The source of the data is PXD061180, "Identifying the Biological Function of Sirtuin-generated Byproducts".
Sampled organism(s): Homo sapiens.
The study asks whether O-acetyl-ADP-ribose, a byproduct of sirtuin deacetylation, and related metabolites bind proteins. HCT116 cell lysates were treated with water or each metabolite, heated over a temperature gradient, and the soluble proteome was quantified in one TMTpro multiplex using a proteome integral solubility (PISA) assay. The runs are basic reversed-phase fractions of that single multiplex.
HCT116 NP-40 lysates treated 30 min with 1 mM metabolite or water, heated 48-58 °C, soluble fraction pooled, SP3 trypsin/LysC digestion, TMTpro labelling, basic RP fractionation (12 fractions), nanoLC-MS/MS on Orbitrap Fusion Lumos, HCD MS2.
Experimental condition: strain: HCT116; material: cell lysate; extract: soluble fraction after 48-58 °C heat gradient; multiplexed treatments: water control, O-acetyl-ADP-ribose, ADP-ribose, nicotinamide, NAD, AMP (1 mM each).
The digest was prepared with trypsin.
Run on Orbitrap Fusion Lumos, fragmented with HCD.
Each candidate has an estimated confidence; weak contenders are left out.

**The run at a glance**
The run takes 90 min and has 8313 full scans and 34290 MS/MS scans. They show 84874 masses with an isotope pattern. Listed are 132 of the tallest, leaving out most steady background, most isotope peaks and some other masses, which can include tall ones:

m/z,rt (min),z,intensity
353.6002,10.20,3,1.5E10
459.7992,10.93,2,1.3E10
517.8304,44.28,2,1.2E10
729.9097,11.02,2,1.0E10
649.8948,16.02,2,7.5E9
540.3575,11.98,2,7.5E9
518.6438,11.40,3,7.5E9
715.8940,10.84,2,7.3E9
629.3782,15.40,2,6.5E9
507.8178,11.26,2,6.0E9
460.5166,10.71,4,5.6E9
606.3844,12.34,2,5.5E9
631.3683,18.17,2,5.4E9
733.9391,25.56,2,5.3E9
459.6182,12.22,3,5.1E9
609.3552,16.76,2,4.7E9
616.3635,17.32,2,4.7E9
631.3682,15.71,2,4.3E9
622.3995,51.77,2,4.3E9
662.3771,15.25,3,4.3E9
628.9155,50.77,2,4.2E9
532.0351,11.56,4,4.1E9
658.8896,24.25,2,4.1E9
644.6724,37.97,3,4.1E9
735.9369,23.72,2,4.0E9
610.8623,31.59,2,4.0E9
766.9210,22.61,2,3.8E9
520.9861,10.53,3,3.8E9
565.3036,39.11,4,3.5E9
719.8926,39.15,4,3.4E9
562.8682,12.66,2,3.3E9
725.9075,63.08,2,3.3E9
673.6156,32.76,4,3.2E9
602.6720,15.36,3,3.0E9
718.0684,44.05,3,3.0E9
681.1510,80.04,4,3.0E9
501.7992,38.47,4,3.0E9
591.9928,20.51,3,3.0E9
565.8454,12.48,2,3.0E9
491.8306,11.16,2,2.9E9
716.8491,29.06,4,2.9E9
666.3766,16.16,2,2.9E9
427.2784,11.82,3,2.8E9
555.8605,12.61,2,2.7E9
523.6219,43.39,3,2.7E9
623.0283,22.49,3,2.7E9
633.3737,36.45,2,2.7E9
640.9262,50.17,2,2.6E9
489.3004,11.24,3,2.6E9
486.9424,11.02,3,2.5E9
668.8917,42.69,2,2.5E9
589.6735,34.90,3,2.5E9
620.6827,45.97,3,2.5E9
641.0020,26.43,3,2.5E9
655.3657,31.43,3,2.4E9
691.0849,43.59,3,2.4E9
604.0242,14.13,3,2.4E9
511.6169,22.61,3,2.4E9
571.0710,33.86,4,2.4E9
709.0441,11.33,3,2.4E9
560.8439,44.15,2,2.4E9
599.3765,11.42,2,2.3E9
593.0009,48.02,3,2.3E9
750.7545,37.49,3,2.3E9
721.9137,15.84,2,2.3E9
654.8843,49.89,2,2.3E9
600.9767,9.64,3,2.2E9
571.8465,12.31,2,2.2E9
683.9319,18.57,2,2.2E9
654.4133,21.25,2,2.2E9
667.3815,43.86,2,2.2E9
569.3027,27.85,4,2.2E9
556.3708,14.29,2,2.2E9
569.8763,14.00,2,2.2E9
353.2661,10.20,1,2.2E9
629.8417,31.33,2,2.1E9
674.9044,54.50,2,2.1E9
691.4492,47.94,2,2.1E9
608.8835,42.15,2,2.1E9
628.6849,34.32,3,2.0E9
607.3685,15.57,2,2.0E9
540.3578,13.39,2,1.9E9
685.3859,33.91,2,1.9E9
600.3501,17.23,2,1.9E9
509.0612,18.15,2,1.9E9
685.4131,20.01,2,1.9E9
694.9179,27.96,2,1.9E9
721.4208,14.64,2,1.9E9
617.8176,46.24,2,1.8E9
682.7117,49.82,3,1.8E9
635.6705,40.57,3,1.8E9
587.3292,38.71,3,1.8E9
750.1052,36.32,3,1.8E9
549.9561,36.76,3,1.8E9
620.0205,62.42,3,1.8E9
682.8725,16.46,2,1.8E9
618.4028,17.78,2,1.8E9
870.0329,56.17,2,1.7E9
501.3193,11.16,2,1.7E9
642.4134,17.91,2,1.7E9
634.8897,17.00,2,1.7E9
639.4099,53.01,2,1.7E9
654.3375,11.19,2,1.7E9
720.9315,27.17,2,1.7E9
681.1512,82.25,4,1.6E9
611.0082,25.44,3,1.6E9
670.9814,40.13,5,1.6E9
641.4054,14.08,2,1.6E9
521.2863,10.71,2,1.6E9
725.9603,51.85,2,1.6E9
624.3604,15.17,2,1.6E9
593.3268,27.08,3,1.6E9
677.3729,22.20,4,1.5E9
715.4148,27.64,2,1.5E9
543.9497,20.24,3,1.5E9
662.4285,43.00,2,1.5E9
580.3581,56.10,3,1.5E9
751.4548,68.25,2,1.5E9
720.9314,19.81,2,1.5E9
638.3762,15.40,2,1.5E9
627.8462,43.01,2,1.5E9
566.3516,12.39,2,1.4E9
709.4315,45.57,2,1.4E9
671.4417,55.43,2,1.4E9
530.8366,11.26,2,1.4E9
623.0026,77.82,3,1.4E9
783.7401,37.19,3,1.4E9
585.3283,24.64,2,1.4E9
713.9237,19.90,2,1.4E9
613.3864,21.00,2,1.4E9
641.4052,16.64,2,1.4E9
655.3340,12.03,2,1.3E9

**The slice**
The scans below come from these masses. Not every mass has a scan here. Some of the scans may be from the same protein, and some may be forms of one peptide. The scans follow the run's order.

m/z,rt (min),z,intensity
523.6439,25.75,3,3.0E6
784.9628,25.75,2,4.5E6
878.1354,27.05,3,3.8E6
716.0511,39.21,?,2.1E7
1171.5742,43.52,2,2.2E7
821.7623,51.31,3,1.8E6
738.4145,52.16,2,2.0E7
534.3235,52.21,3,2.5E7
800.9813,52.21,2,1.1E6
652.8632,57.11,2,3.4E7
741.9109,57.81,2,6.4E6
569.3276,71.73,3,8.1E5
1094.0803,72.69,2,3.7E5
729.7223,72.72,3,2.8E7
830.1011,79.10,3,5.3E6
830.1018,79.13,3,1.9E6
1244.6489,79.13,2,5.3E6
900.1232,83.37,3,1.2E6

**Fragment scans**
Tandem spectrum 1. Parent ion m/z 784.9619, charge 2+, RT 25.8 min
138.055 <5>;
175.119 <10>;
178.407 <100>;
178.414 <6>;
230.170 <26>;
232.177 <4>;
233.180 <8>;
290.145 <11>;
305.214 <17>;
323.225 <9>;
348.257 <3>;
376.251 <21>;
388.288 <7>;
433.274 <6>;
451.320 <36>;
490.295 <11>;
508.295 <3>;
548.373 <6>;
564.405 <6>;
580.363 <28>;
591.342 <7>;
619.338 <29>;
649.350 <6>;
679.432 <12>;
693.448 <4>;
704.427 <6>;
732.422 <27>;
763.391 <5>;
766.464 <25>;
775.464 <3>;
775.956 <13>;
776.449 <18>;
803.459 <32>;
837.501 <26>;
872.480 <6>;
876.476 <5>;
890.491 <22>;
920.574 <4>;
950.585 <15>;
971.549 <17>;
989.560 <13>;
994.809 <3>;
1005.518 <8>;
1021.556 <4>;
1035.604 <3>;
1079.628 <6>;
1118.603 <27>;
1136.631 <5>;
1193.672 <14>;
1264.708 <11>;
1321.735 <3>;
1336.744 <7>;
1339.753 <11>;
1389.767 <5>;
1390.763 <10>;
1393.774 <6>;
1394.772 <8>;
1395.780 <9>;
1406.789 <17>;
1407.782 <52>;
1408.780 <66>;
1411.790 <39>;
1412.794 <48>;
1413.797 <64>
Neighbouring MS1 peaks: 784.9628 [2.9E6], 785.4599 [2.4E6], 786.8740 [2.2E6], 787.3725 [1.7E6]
Potential peptides: {"(+304.21)-ANELASVEK(+304.21)": 0.99}
Assigned peaks:
y1: 451.320
y2: 580.363
y3: 679.432
y4: 766.464
y5: 837.501
y6: 950.585
y7: 1079.628
y8: 1193.672
b1: 376.251
b2: 490.295
b3: 619.338
b4: 732.422
b5: 803.459
b6: 890.491
b7: 989.560
b8: 1118.603
b6-H2O: 872.480
b7-H2O: 971.549
a1: 348.257
a3: 591.342
a4: 704.427
a5: 775.464
precursor-H2O++: 775.956
precursor-NH3++: 776.449
whole tag: 305.214

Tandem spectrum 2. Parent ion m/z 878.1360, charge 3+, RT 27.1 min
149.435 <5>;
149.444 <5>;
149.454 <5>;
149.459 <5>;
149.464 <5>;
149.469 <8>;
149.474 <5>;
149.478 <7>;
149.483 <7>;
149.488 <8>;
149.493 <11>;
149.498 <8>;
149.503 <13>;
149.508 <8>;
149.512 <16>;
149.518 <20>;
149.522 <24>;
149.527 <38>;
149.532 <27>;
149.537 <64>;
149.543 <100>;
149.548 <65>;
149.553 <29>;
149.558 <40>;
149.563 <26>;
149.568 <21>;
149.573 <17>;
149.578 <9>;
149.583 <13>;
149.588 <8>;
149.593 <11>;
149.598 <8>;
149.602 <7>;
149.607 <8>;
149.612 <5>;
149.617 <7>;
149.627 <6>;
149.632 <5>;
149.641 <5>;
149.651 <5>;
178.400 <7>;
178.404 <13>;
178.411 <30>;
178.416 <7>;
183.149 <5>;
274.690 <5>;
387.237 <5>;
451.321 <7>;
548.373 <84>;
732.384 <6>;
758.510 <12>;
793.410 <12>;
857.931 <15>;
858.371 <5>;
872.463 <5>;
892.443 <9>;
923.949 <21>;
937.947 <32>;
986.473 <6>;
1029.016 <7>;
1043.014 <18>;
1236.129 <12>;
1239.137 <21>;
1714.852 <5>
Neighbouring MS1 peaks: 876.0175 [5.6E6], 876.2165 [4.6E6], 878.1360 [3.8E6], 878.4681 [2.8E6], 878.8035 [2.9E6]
Potential peptides: {"(+304.21)-PSQDRPPSSSLEEC(+57.02)PIPK(+304.21)": 0.85}
Assigned peaks:
y1: 451.321
y2: 548.373
y2++: 274.690
y4: 758.510
b4: 732.384
b12++: 793.410
b13: 1714.852
b13++: 857.931
b14++: 937.947
b15++: 986.473
b16++: 1043.014
precursor-NH3+++: 872.463

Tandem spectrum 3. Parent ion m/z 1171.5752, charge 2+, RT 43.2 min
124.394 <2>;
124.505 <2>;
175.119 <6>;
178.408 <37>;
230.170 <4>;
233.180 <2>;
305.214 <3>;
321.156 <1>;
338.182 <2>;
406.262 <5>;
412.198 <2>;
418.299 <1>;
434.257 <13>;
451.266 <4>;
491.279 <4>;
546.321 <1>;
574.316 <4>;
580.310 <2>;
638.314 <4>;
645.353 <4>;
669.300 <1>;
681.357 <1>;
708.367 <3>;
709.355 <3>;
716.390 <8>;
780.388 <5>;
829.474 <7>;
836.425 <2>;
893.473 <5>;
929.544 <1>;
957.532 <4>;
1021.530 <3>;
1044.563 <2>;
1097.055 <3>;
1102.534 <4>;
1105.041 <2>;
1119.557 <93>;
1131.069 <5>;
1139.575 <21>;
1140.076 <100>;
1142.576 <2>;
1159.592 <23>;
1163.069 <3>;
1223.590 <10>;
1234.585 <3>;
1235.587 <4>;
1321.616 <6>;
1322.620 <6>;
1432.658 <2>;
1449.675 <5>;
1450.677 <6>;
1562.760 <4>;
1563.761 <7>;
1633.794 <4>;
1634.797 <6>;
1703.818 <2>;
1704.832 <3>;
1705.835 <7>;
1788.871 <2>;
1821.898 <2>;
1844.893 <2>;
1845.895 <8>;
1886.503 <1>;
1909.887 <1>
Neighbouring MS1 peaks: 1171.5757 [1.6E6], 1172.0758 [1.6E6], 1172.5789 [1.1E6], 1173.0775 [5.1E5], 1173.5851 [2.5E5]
Potential peptides: {"(+304.21)-EGM(+15.99)AALQSDPWQQELYR": 0.99}
Assigned peaks:
y1: 175.119
y2: 338.182
y3: 451.266
y4: 580.310
y5: 708.367
y6: 836.425
y8: 1119.557
y9: 1234.585
y10: 1321.616
y11: 1449.675
y12: 1562.760
y13: 1633.794
y14: 1704.832
b1: 434.257
b2: 491.279
b3: 638.314
b4: 709.355
b5: 780.388
b6: 893.473
b7: 1021.530
b9: 1223.590
y2-NH3: 321.156
y8-NH3: 1102.534
y11-NH3: 1432.658
y16-CH4SO: 1844.893
b3-CH4SO: 574.316
b4-CH4SO: 645.353
b5-CH4SO: 716.390
b6-CH4SO: 829.474
b7-CH4SO: 957.532
b8-CH4SO: 1044.563
b9-CH4SO: 1159.592
a1: 406.262
a4: 681.357
precursor-CH4SO++: 1139.575
precursor-NH3++: 1163.069
int. PWQ: 412.198
int. PWQQE: 669.300
whole tag: 305.214
y9 isotope: 1235.587
y10 isotope: 1322.620
y11 isotope: 1450.677
y12 isotope: 1563.761
y13 isotope: 1634.797

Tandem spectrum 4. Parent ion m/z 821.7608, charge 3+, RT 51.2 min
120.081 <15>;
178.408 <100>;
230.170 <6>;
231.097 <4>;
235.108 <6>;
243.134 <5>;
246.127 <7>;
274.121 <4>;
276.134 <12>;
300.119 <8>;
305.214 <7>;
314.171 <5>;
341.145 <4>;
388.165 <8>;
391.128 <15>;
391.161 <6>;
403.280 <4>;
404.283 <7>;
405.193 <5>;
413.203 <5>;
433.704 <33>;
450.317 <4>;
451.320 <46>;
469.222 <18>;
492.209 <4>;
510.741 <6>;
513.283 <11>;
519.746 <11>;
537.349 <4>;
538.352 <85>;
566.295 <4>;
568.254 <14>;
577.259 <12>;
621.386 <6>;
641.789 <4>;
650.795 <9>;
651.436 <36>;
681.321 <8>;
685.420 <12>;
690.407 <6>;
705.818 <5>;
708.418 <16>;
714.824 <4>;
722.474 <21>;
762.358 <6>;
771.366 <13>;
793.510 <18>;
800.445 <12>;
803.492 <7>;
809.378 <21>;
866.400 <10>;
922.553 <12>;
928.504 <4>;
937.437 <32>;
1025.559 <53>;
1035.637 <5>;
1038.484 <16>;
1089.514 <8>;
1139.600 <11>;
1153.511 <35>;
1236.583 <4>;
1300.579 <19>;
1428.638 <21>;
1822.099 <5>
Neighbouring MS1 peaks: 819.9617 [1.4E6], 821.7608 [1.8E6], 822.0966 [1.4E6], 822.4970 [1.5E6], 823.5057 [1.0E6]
Potential peptides: {"(+304.21)-NM(+15.99)DQGATDFQIEAAISK(+304.21)": 0.99}
Assigned peaks:
y1: 451.320
y2: 538.352
y3: 651.436
y4: 722.474
y5: 793.510
y6: 922.553
y7: 1035.637
b2: 566.295
b3: 681.321
b4: 809.378
b5: 866.400
b6: 937.437
b7: 1038.484
b8: 1153.511
b9: 1300.579
b10: 1428.638
b8-CH4SO: 1089.514
b9-CH4SO: 1236.583
int. IE: 243.134
int. FQ: 276.134
int. IEA: 314.171
int. M(+15.99)DQ: 391.128
int. DFQ: 391.161
int. TDFQ: 492.209
Imm-F: 120.081
whole tag: 305.214

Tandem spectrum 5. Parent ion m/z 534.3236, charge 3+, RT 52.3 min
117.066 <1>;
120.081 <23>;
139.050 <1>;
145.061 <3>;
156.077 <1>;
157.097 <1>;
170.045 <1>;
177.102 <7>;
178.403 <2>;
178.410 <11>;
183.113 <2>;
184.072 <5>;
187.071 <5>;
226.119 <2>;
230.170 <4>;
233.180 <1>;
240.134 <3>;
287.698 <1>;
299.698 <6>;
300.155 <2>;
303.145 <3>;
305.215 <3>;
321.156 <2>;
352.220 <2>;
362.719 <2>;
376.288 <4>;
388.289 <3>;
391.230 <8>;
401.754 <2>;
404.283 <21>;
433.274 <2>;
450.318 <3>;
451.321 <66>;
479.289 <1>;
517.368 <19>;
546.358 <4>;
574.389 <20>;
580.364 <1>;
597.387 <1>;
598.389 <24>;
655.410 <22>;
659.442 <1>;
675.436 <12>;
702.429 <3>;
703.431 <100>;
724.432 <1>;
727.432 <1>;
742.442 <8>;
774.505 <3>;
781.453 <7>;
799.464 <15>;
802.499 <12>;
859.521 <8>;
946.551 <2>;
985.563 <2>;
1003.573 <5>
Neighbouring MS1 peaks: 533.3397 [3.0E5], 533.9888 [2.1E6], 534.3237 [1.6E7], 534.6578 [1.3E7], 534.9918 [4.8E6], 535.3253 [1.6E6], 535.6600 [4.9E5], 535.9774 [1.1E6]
Potential peptides: {"(+304.21)-VLGEVGSGFK(+304.21)": 0.99}
Assigned peaks:
y1: 451.321
y2: 598.389
y2++: 299.698
y3: 655.410
y4: 742.442
y5: 799.464
b1: 404.283
b2: 517.368
b3: 574.389
b4: 703.431
b5: 802.499
b6: 859.521
b7: 946.551
b8: 1003.573
y4-H2O: 724.432
y4-H2O++: 362.719
y5-H2O: 781.453
y5-H2O++: 391.230
b8-H2O: 985.563
a1: 376.288
a4: 675.436
a5: 774.505
int. GS-CO: 117.066
int. GS: 145.061
int. VG: 157.097
int. GE: 187.071
int. LGE: 300.155
Imm-F: 120.081
whole tag: 305.215

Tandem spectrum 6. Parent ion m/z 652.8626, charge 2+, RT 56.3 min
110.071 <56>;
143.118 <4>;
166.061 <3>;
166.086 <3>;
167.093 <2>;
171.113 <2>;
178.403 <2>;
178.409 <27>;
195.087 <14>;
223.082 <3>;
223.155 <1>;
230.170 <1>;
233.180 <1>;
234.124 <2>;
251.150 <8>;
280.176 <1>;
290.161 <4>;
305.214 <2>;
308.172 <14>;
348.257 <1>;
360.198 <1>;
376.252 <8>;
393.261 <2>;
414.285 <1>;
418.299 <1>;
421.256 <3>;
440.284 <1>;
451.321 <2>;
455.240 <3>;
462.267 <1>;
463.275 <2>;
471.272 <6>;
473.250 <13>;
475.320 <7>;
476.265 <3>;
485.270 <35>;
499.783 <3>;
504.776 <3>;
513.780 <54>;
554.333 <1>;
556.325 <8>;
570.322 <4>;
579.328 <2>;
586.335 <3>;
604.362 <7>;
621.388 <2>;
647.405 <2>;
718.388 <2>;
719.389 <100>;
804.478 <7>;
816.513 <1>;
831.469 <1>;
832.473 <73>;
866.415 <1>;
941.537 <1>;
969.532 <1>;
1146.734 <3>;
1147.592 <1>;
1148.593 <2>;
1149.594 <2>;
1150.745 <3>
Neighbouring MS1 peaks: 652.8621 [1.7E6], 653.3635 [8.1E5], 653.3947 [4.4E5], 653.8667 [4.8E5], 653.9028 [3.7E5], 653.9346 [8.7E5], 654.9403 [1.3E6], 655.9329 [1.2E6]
Potential peptides: {"(+304.21)-AVEDIHGLF": 0.99}
Assigned peaks:
y1: 166.086
y4: 473.250
y5: 586.335
b1: 376.252
b2: 475.320
b3: 604.362
b4: 719.389
b5: 832.473
b6: 969.532
b6++: 485.270
b7++: 513.780
b8++: 570.322
y4-H2O: 455.240
b6-H2O++: 476.265
b7-H2O++: 504.776
a1: 348.257
a5: 804.478
a6: 941.537
int. GL-CO: 143.118
int. HG-CO: 167.093
int. GL: 171.113
int. HG: 195.087
int. IH-CO: 223.155
int. IH: 251.150
int. IHG: 308.172
int. IHGL: 421.256
Imm-H: 110.071
whole tag: 305.214

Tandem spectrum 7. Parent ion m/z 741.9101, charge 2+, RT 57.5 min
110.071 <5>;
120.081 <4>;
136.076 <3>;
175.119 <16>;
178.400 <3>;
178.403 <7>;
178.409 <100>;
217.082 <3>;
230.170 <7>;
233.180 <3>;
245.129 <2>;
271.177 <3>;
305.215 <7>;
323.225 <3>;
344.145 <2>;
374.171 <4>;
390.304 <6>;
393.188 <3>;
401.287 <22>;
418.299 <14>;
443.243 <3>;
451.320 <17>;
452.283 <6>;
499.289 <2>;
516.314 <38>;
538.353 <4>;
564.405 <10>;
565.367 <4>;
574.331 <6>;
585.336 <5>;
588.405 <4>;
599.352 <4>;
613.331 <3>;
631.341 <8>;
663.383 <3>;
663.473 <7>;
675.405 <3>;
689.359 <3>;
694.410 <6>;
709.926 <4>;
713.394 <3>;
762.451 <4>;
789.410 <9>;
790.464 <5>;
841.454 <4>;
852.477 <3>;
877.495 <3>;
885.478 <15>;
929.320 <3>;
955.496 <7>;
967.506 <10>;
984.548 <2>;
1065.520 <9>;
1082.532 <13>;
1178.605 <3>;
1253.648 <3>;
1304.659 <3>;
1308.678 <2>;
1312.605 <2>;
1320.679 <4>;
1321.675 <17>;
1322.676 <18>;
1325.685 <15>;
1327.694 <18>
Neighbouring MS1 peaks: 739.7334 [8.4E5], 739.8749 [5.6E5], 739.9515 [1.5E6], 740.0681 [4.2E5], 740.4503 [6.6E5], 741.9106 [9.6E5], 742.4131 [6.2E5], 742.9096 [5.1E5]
Potential peptides: {"(+304.21)-IFEGTN(+0.98)DILR": 0.99}
Assigned peaks:
y1: 175.119
y3: 401.287
y4: 516.314
y5: 631.341
y7: 789.410
y9: 1065.520
b1: 418.299
b2: 565.367
b3: 694.410
b5: 852.477
b6: 967.506
b7: 1082.532
y2-NH3: 271.177
y4-NH3: 499.289
y5-H2O: 613.331
a1: 390.304
int. N(+0.98)DI: 344.145
Imm-F: 120.081
whole tag: 305.215

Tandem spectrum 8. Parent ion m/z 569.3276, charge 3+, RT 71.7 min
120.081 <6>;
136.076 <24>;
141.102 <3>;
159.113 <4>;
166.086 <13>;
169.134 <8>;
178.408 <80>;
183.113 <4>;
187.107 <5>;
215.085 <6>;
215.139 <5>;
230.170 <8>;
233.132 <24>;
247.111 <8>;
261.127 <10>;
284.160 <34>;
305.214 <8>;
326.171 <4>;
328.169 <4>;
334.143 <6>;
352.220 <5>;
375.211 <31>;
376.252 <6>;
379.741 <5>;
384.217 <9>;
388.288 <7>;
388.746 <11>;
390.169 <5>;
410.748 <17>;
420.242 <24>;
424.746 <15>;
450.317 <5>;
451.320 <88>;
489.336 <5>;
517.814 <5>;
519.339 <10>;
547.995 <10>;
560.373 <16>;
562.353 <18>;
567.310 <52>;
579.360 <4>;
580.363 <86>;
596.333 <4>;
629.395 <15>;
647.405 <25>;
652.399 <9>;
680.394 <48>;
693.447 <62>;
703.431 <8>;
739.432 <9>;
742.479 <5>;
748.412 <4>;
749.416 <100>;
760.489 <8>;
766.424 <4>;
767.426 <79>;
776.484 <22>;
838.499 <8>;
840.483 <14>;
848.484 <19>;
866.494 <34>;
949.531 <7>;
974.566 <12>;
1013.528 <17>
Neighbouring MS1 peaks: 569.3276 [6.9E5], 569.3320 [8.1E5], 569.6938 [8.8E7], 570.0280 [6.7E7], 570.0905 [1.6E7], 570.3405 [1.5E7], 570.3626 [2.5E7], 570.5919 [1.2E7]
Potential peptides: {"(+304.21)-DFLSVM(+15.99)LEK(+304.21)": 0.99}
Assigned peaks:
y1: 451.320
y2: 580.363
y3: 693.447
y4: 840.483
b1: 420.242
b2: 567.310
b3: 680.394
b4: 767.426
b5: 866.494
b6: 1013.528
y2-H2O: 562.353
y4-CH4SO: 776.484
b4-H2O: 749.416
b5-H2O: 848.484
b6-CH4SO: 949.531
a3: 652.399
a4: 739.432
a5: 838.499
precursor-CH4SO+++: 547.995
int. SV-CO: 159.113
int. SV: 187.107
int. M(+15.99)L-CO: 233.132
int. VM(+15.99): 247.111
int. M(+15.99)L: 261.127
int. SVM(+15.99): 334.143
int. M(+15.99)LE: 390.169
Imm-F: 120.081
whole tag: 305.214

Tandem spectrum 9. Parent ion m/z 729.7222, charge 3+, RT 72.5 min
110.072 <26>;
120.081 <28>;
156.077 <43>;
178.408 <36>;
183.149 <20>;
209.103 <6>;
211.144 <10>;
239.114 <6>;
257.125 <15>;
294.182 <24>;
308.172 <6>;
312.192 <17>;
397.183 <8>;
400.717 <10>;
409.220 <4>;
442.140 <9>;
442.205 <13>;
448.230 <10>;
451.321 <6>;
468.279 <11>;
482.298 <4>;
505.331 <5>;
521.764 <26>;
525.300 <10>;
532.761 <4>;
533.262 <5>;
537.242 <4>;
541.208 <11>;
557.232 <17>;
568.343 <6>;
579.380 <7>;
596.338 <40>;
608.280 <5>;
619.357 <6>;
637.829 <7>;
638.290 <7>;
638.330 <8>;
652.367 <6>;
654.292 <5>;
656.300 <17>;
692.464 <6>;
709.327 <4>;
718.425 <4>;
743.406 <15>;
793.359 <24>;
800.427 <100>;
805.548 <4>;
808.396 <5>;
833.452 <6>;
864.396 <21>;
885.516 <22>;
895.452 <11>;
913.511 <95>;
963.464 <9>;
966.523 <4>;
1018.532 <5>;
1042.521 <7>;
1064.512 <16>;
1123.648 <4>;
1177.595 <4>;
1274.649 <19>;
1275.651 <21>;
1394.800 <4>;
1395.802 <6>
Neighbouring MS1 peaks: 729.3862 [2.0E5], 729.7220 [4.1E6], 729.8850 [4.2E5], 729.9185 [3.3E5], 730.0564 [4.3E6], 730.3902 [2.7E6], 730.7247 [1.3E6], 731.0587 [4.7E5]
Potential peptides: {"(+304.21)-YGAFGLPITVAHVDGQTH": 0.99}
Assigned peaks:
y1: 156.077
y2: 257.125
y4: 442.205
y5: 557.232
y6: 656.300
y7: 793.359
y7++: 397.183
y8: 864.396
y9: 963.464
y10: 1064.512
y10++: 532.761
y11: 1177.595
y12: 1274.649
y12++: 637.829
b1: 468.279
b2: 525.300
b3: 596.338
b4: 743.406
b5: 800.427
b6: 913.511
b8: 1123.648
b11: 1394.800
y2-H2O: 239.114
y6-H2O: 638.290
a3: 568.343
a6: 885.516
int. LP-CO: 183.149
int. AH: 209.103
int. LP: 211.144
int. PIT-H2O: 294.182
int. VAH: 308.172
int. PIT: 312.192
int. TVAH: 409.220
int. PITVA: 482.298
int. PITVAH: 619.357
Imm-H: 110.072
Imm-F: 120.081
y10++ isotope: 533.262
y12++ isotope: 638.330
y12 isotope: 1275.651
b11 isotope: 1395.802

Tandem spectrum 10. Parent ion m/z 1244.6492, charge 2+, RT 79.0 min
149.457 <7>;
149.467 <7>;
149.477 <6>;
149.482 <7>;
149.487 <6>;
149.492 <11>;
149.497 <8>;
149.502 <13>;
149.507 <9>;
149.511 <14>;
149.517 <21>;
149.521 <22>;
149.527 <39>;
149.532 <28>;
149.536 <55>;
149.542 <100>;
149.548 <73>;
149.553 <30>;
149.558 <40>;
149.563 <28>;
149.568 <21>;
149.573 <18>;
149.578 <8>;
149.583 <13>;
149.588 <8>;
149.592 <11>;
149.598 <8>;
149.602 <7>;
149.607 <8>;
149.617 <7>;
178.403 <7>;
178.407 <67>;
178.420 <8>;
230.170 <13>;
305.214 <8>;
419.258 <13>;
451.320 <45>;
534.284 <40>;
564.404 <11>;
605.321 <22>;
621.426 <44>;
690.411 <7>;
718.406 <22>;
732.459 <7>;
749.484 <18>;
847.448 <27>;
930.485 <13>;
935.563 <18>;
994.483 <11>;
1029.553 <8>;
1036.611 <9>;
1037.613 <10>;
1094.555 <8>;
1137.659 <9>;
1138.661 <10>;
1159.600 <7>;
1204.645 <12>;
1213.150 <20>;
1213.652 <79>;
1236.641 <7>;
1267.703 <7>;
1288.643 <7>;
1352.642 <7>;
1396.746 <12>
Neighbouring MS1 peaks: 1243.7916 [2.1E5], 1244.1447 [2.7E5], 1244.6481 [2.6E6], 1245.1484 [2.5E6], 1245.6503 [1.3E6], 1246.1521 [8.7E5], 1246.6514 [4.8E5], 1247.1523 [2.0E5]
Potential peptides: {"(+304.21)-NDALEM(+15.99)VEETTWQGLK(+304.21)": 0.99}
Assigned peaks:
y1: 451.320
y2: 564.404
y3: 621.426
y4: 749.484
y5: 935.563
y6: 1036.611
y7: 1137.659
b1: 419.258
b2: 534.284
b3: 605.321
b4: 718.406
b5: 847.448
b6: 994.483
y4-NH3: 732.459
b6-CH4SO: 930.485
b7-CH4SO: 1029.553
a4: 690.411
whole tag: 305.214
y6 isotope: 1037.613
y7 isotope: 1138.661

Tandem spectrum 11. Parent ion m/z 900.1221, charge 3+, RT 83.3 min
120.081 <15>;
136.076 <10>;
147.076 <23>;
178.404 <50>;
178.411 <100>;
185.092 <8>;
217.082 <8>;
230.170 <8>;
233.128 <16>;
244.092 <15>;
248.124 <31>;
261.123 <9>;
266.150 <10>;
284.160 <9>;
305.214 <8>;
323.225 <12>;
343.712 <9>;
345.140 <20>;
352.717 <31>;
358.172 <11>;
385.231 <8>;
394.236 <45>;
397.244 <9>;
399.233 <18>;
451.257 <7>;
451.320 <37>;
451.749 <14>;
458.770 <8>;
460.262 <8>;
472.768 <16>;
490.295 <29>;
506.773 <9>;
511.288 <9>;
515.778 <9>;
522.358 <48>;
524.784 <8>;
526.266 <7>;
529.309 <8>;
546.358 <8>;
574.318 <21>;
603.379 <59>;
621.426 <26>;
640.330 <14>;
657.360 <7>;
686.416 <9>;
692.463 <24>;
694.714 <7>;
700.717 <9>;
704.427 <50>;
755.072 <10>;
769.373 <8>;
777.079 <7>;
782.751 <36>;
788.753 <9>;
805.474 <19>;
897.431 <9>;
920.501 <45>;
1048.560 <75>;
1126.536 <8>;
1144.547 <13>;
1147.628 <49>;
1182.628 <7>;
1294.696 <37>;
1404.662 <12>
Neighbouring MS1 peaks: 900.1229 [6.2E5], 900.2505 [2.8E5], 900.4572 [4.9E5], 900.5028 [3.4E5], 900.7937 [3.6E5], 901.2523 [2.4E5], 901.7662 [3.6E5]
Potential peptides: {"(+304.21)-GQLTTDQVFPYPSVLNEEQTQ": 0.99}
Assigned peaks:
y1: 147.076
y2: 248.124
y10: 1144.547
y12: 1404.662
b2: 490.295
b3: 603.379
b4: 704.427
b5: 805.474
b6: 920.501
b7: 1048.560
b8: 1147.628
b9: 1294.696
y3-H2O: 358.172
y10-H2O: 1126.536
b4-H2O: 686.416
int. PSV-H2O: 266.150
int. PSV: 284.160
int. TDQ: 345.140
int. PSVL: 397.244
int. PSVLN: 511.288
int. PSVLNE: 640.330
int. PYPSVL: 657.360
Imm-F: 120.081
Imm-Y: 136.076
whole tag: 305.214

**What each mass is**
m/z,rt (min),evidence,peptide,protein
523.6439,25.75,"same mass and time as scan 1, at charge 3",(+304.21)-ANELASVEK(+304.21),SMCR8
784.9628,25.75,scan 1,(+304.21)-ANELASVEK(+304.21),SMCR8
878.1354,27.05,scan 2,(+304.21)-PSQDRPPSSSLEEC(+57.02)PIPK(+304.21),SMCR8
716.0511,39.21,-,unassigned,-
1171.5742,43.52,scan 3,(+304.21)-EGM(+15.99)AALQSDPWQQELYR,ACADVL
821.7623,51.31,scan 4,(+304.21)-NM(+15.99)DQGATDFQIEAAISK(+304.21),ACADVL
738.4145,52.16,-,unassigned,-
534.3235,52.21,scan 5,(+304.21)-VLGEVGSGFK(+304.21),ACADVL
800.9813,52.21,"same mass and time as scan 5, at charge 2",(+304.21)-VLGEVGSGFK(+304.21),ACADVL
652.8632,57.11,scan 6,(+304.21)-AVEDIHGLF,EIF3A
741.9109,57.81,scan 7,(+304.21)-IFEGTN(+0.98)DILR,ACADVL
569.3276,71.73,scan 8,(+304.21)-DFLSVM(+15.99)LEK(+304.21),GSTK1
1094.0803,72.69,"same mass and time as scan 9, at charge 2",(+304.21)-YGAFGLPITVAHVDGQTH,GSTK1
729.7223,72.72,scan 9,(+304.21)-YGAFGLPITVAHVDGQTH,GSTK1
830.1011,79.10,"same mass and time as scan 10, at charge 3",(+304.21)-NDALEM(+15.99)VEETTWQGLK(+304.21),ACADVL
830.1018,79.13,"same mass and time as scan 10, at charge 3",(+304.21)-NDALEM(+15.99)VEETTWQGLK(+304.21),ACADVL
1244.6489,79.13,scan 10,(+304.21)-NDALEM(+15.99)VEETTWQGLK(+304.21),ACADVL
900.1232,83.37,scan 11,(+304.21)-GQLTTDQVFPYPSVLNEEQTQ,ACADVL

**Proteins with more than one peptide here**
- Scans 1 and 2: 2 peptides of Guanine nucleotide exchange protein SMCR8 (SMCR8, Q8TEV9). These scans cover residues 233-241 and 393-410 of its 937 residues.
- Scans 3, 4, 5, 7, 10 and 11: 6 peptides of Very long-chain specific acyl-CoA dehydrogenase, mitochondrial (ACADVL, P49748). These scans cover residues 80-100, 122-137, 322-331, 403-419, 460-469 and 616-632 of its 655 residues.
- Scans 8 and 9: 2 peptides of Glutathione S-transferase kappa 1 (GSTK1, Q9Y2Q3). These scans cover residues 86-94 and 178-195 of its 226 residues.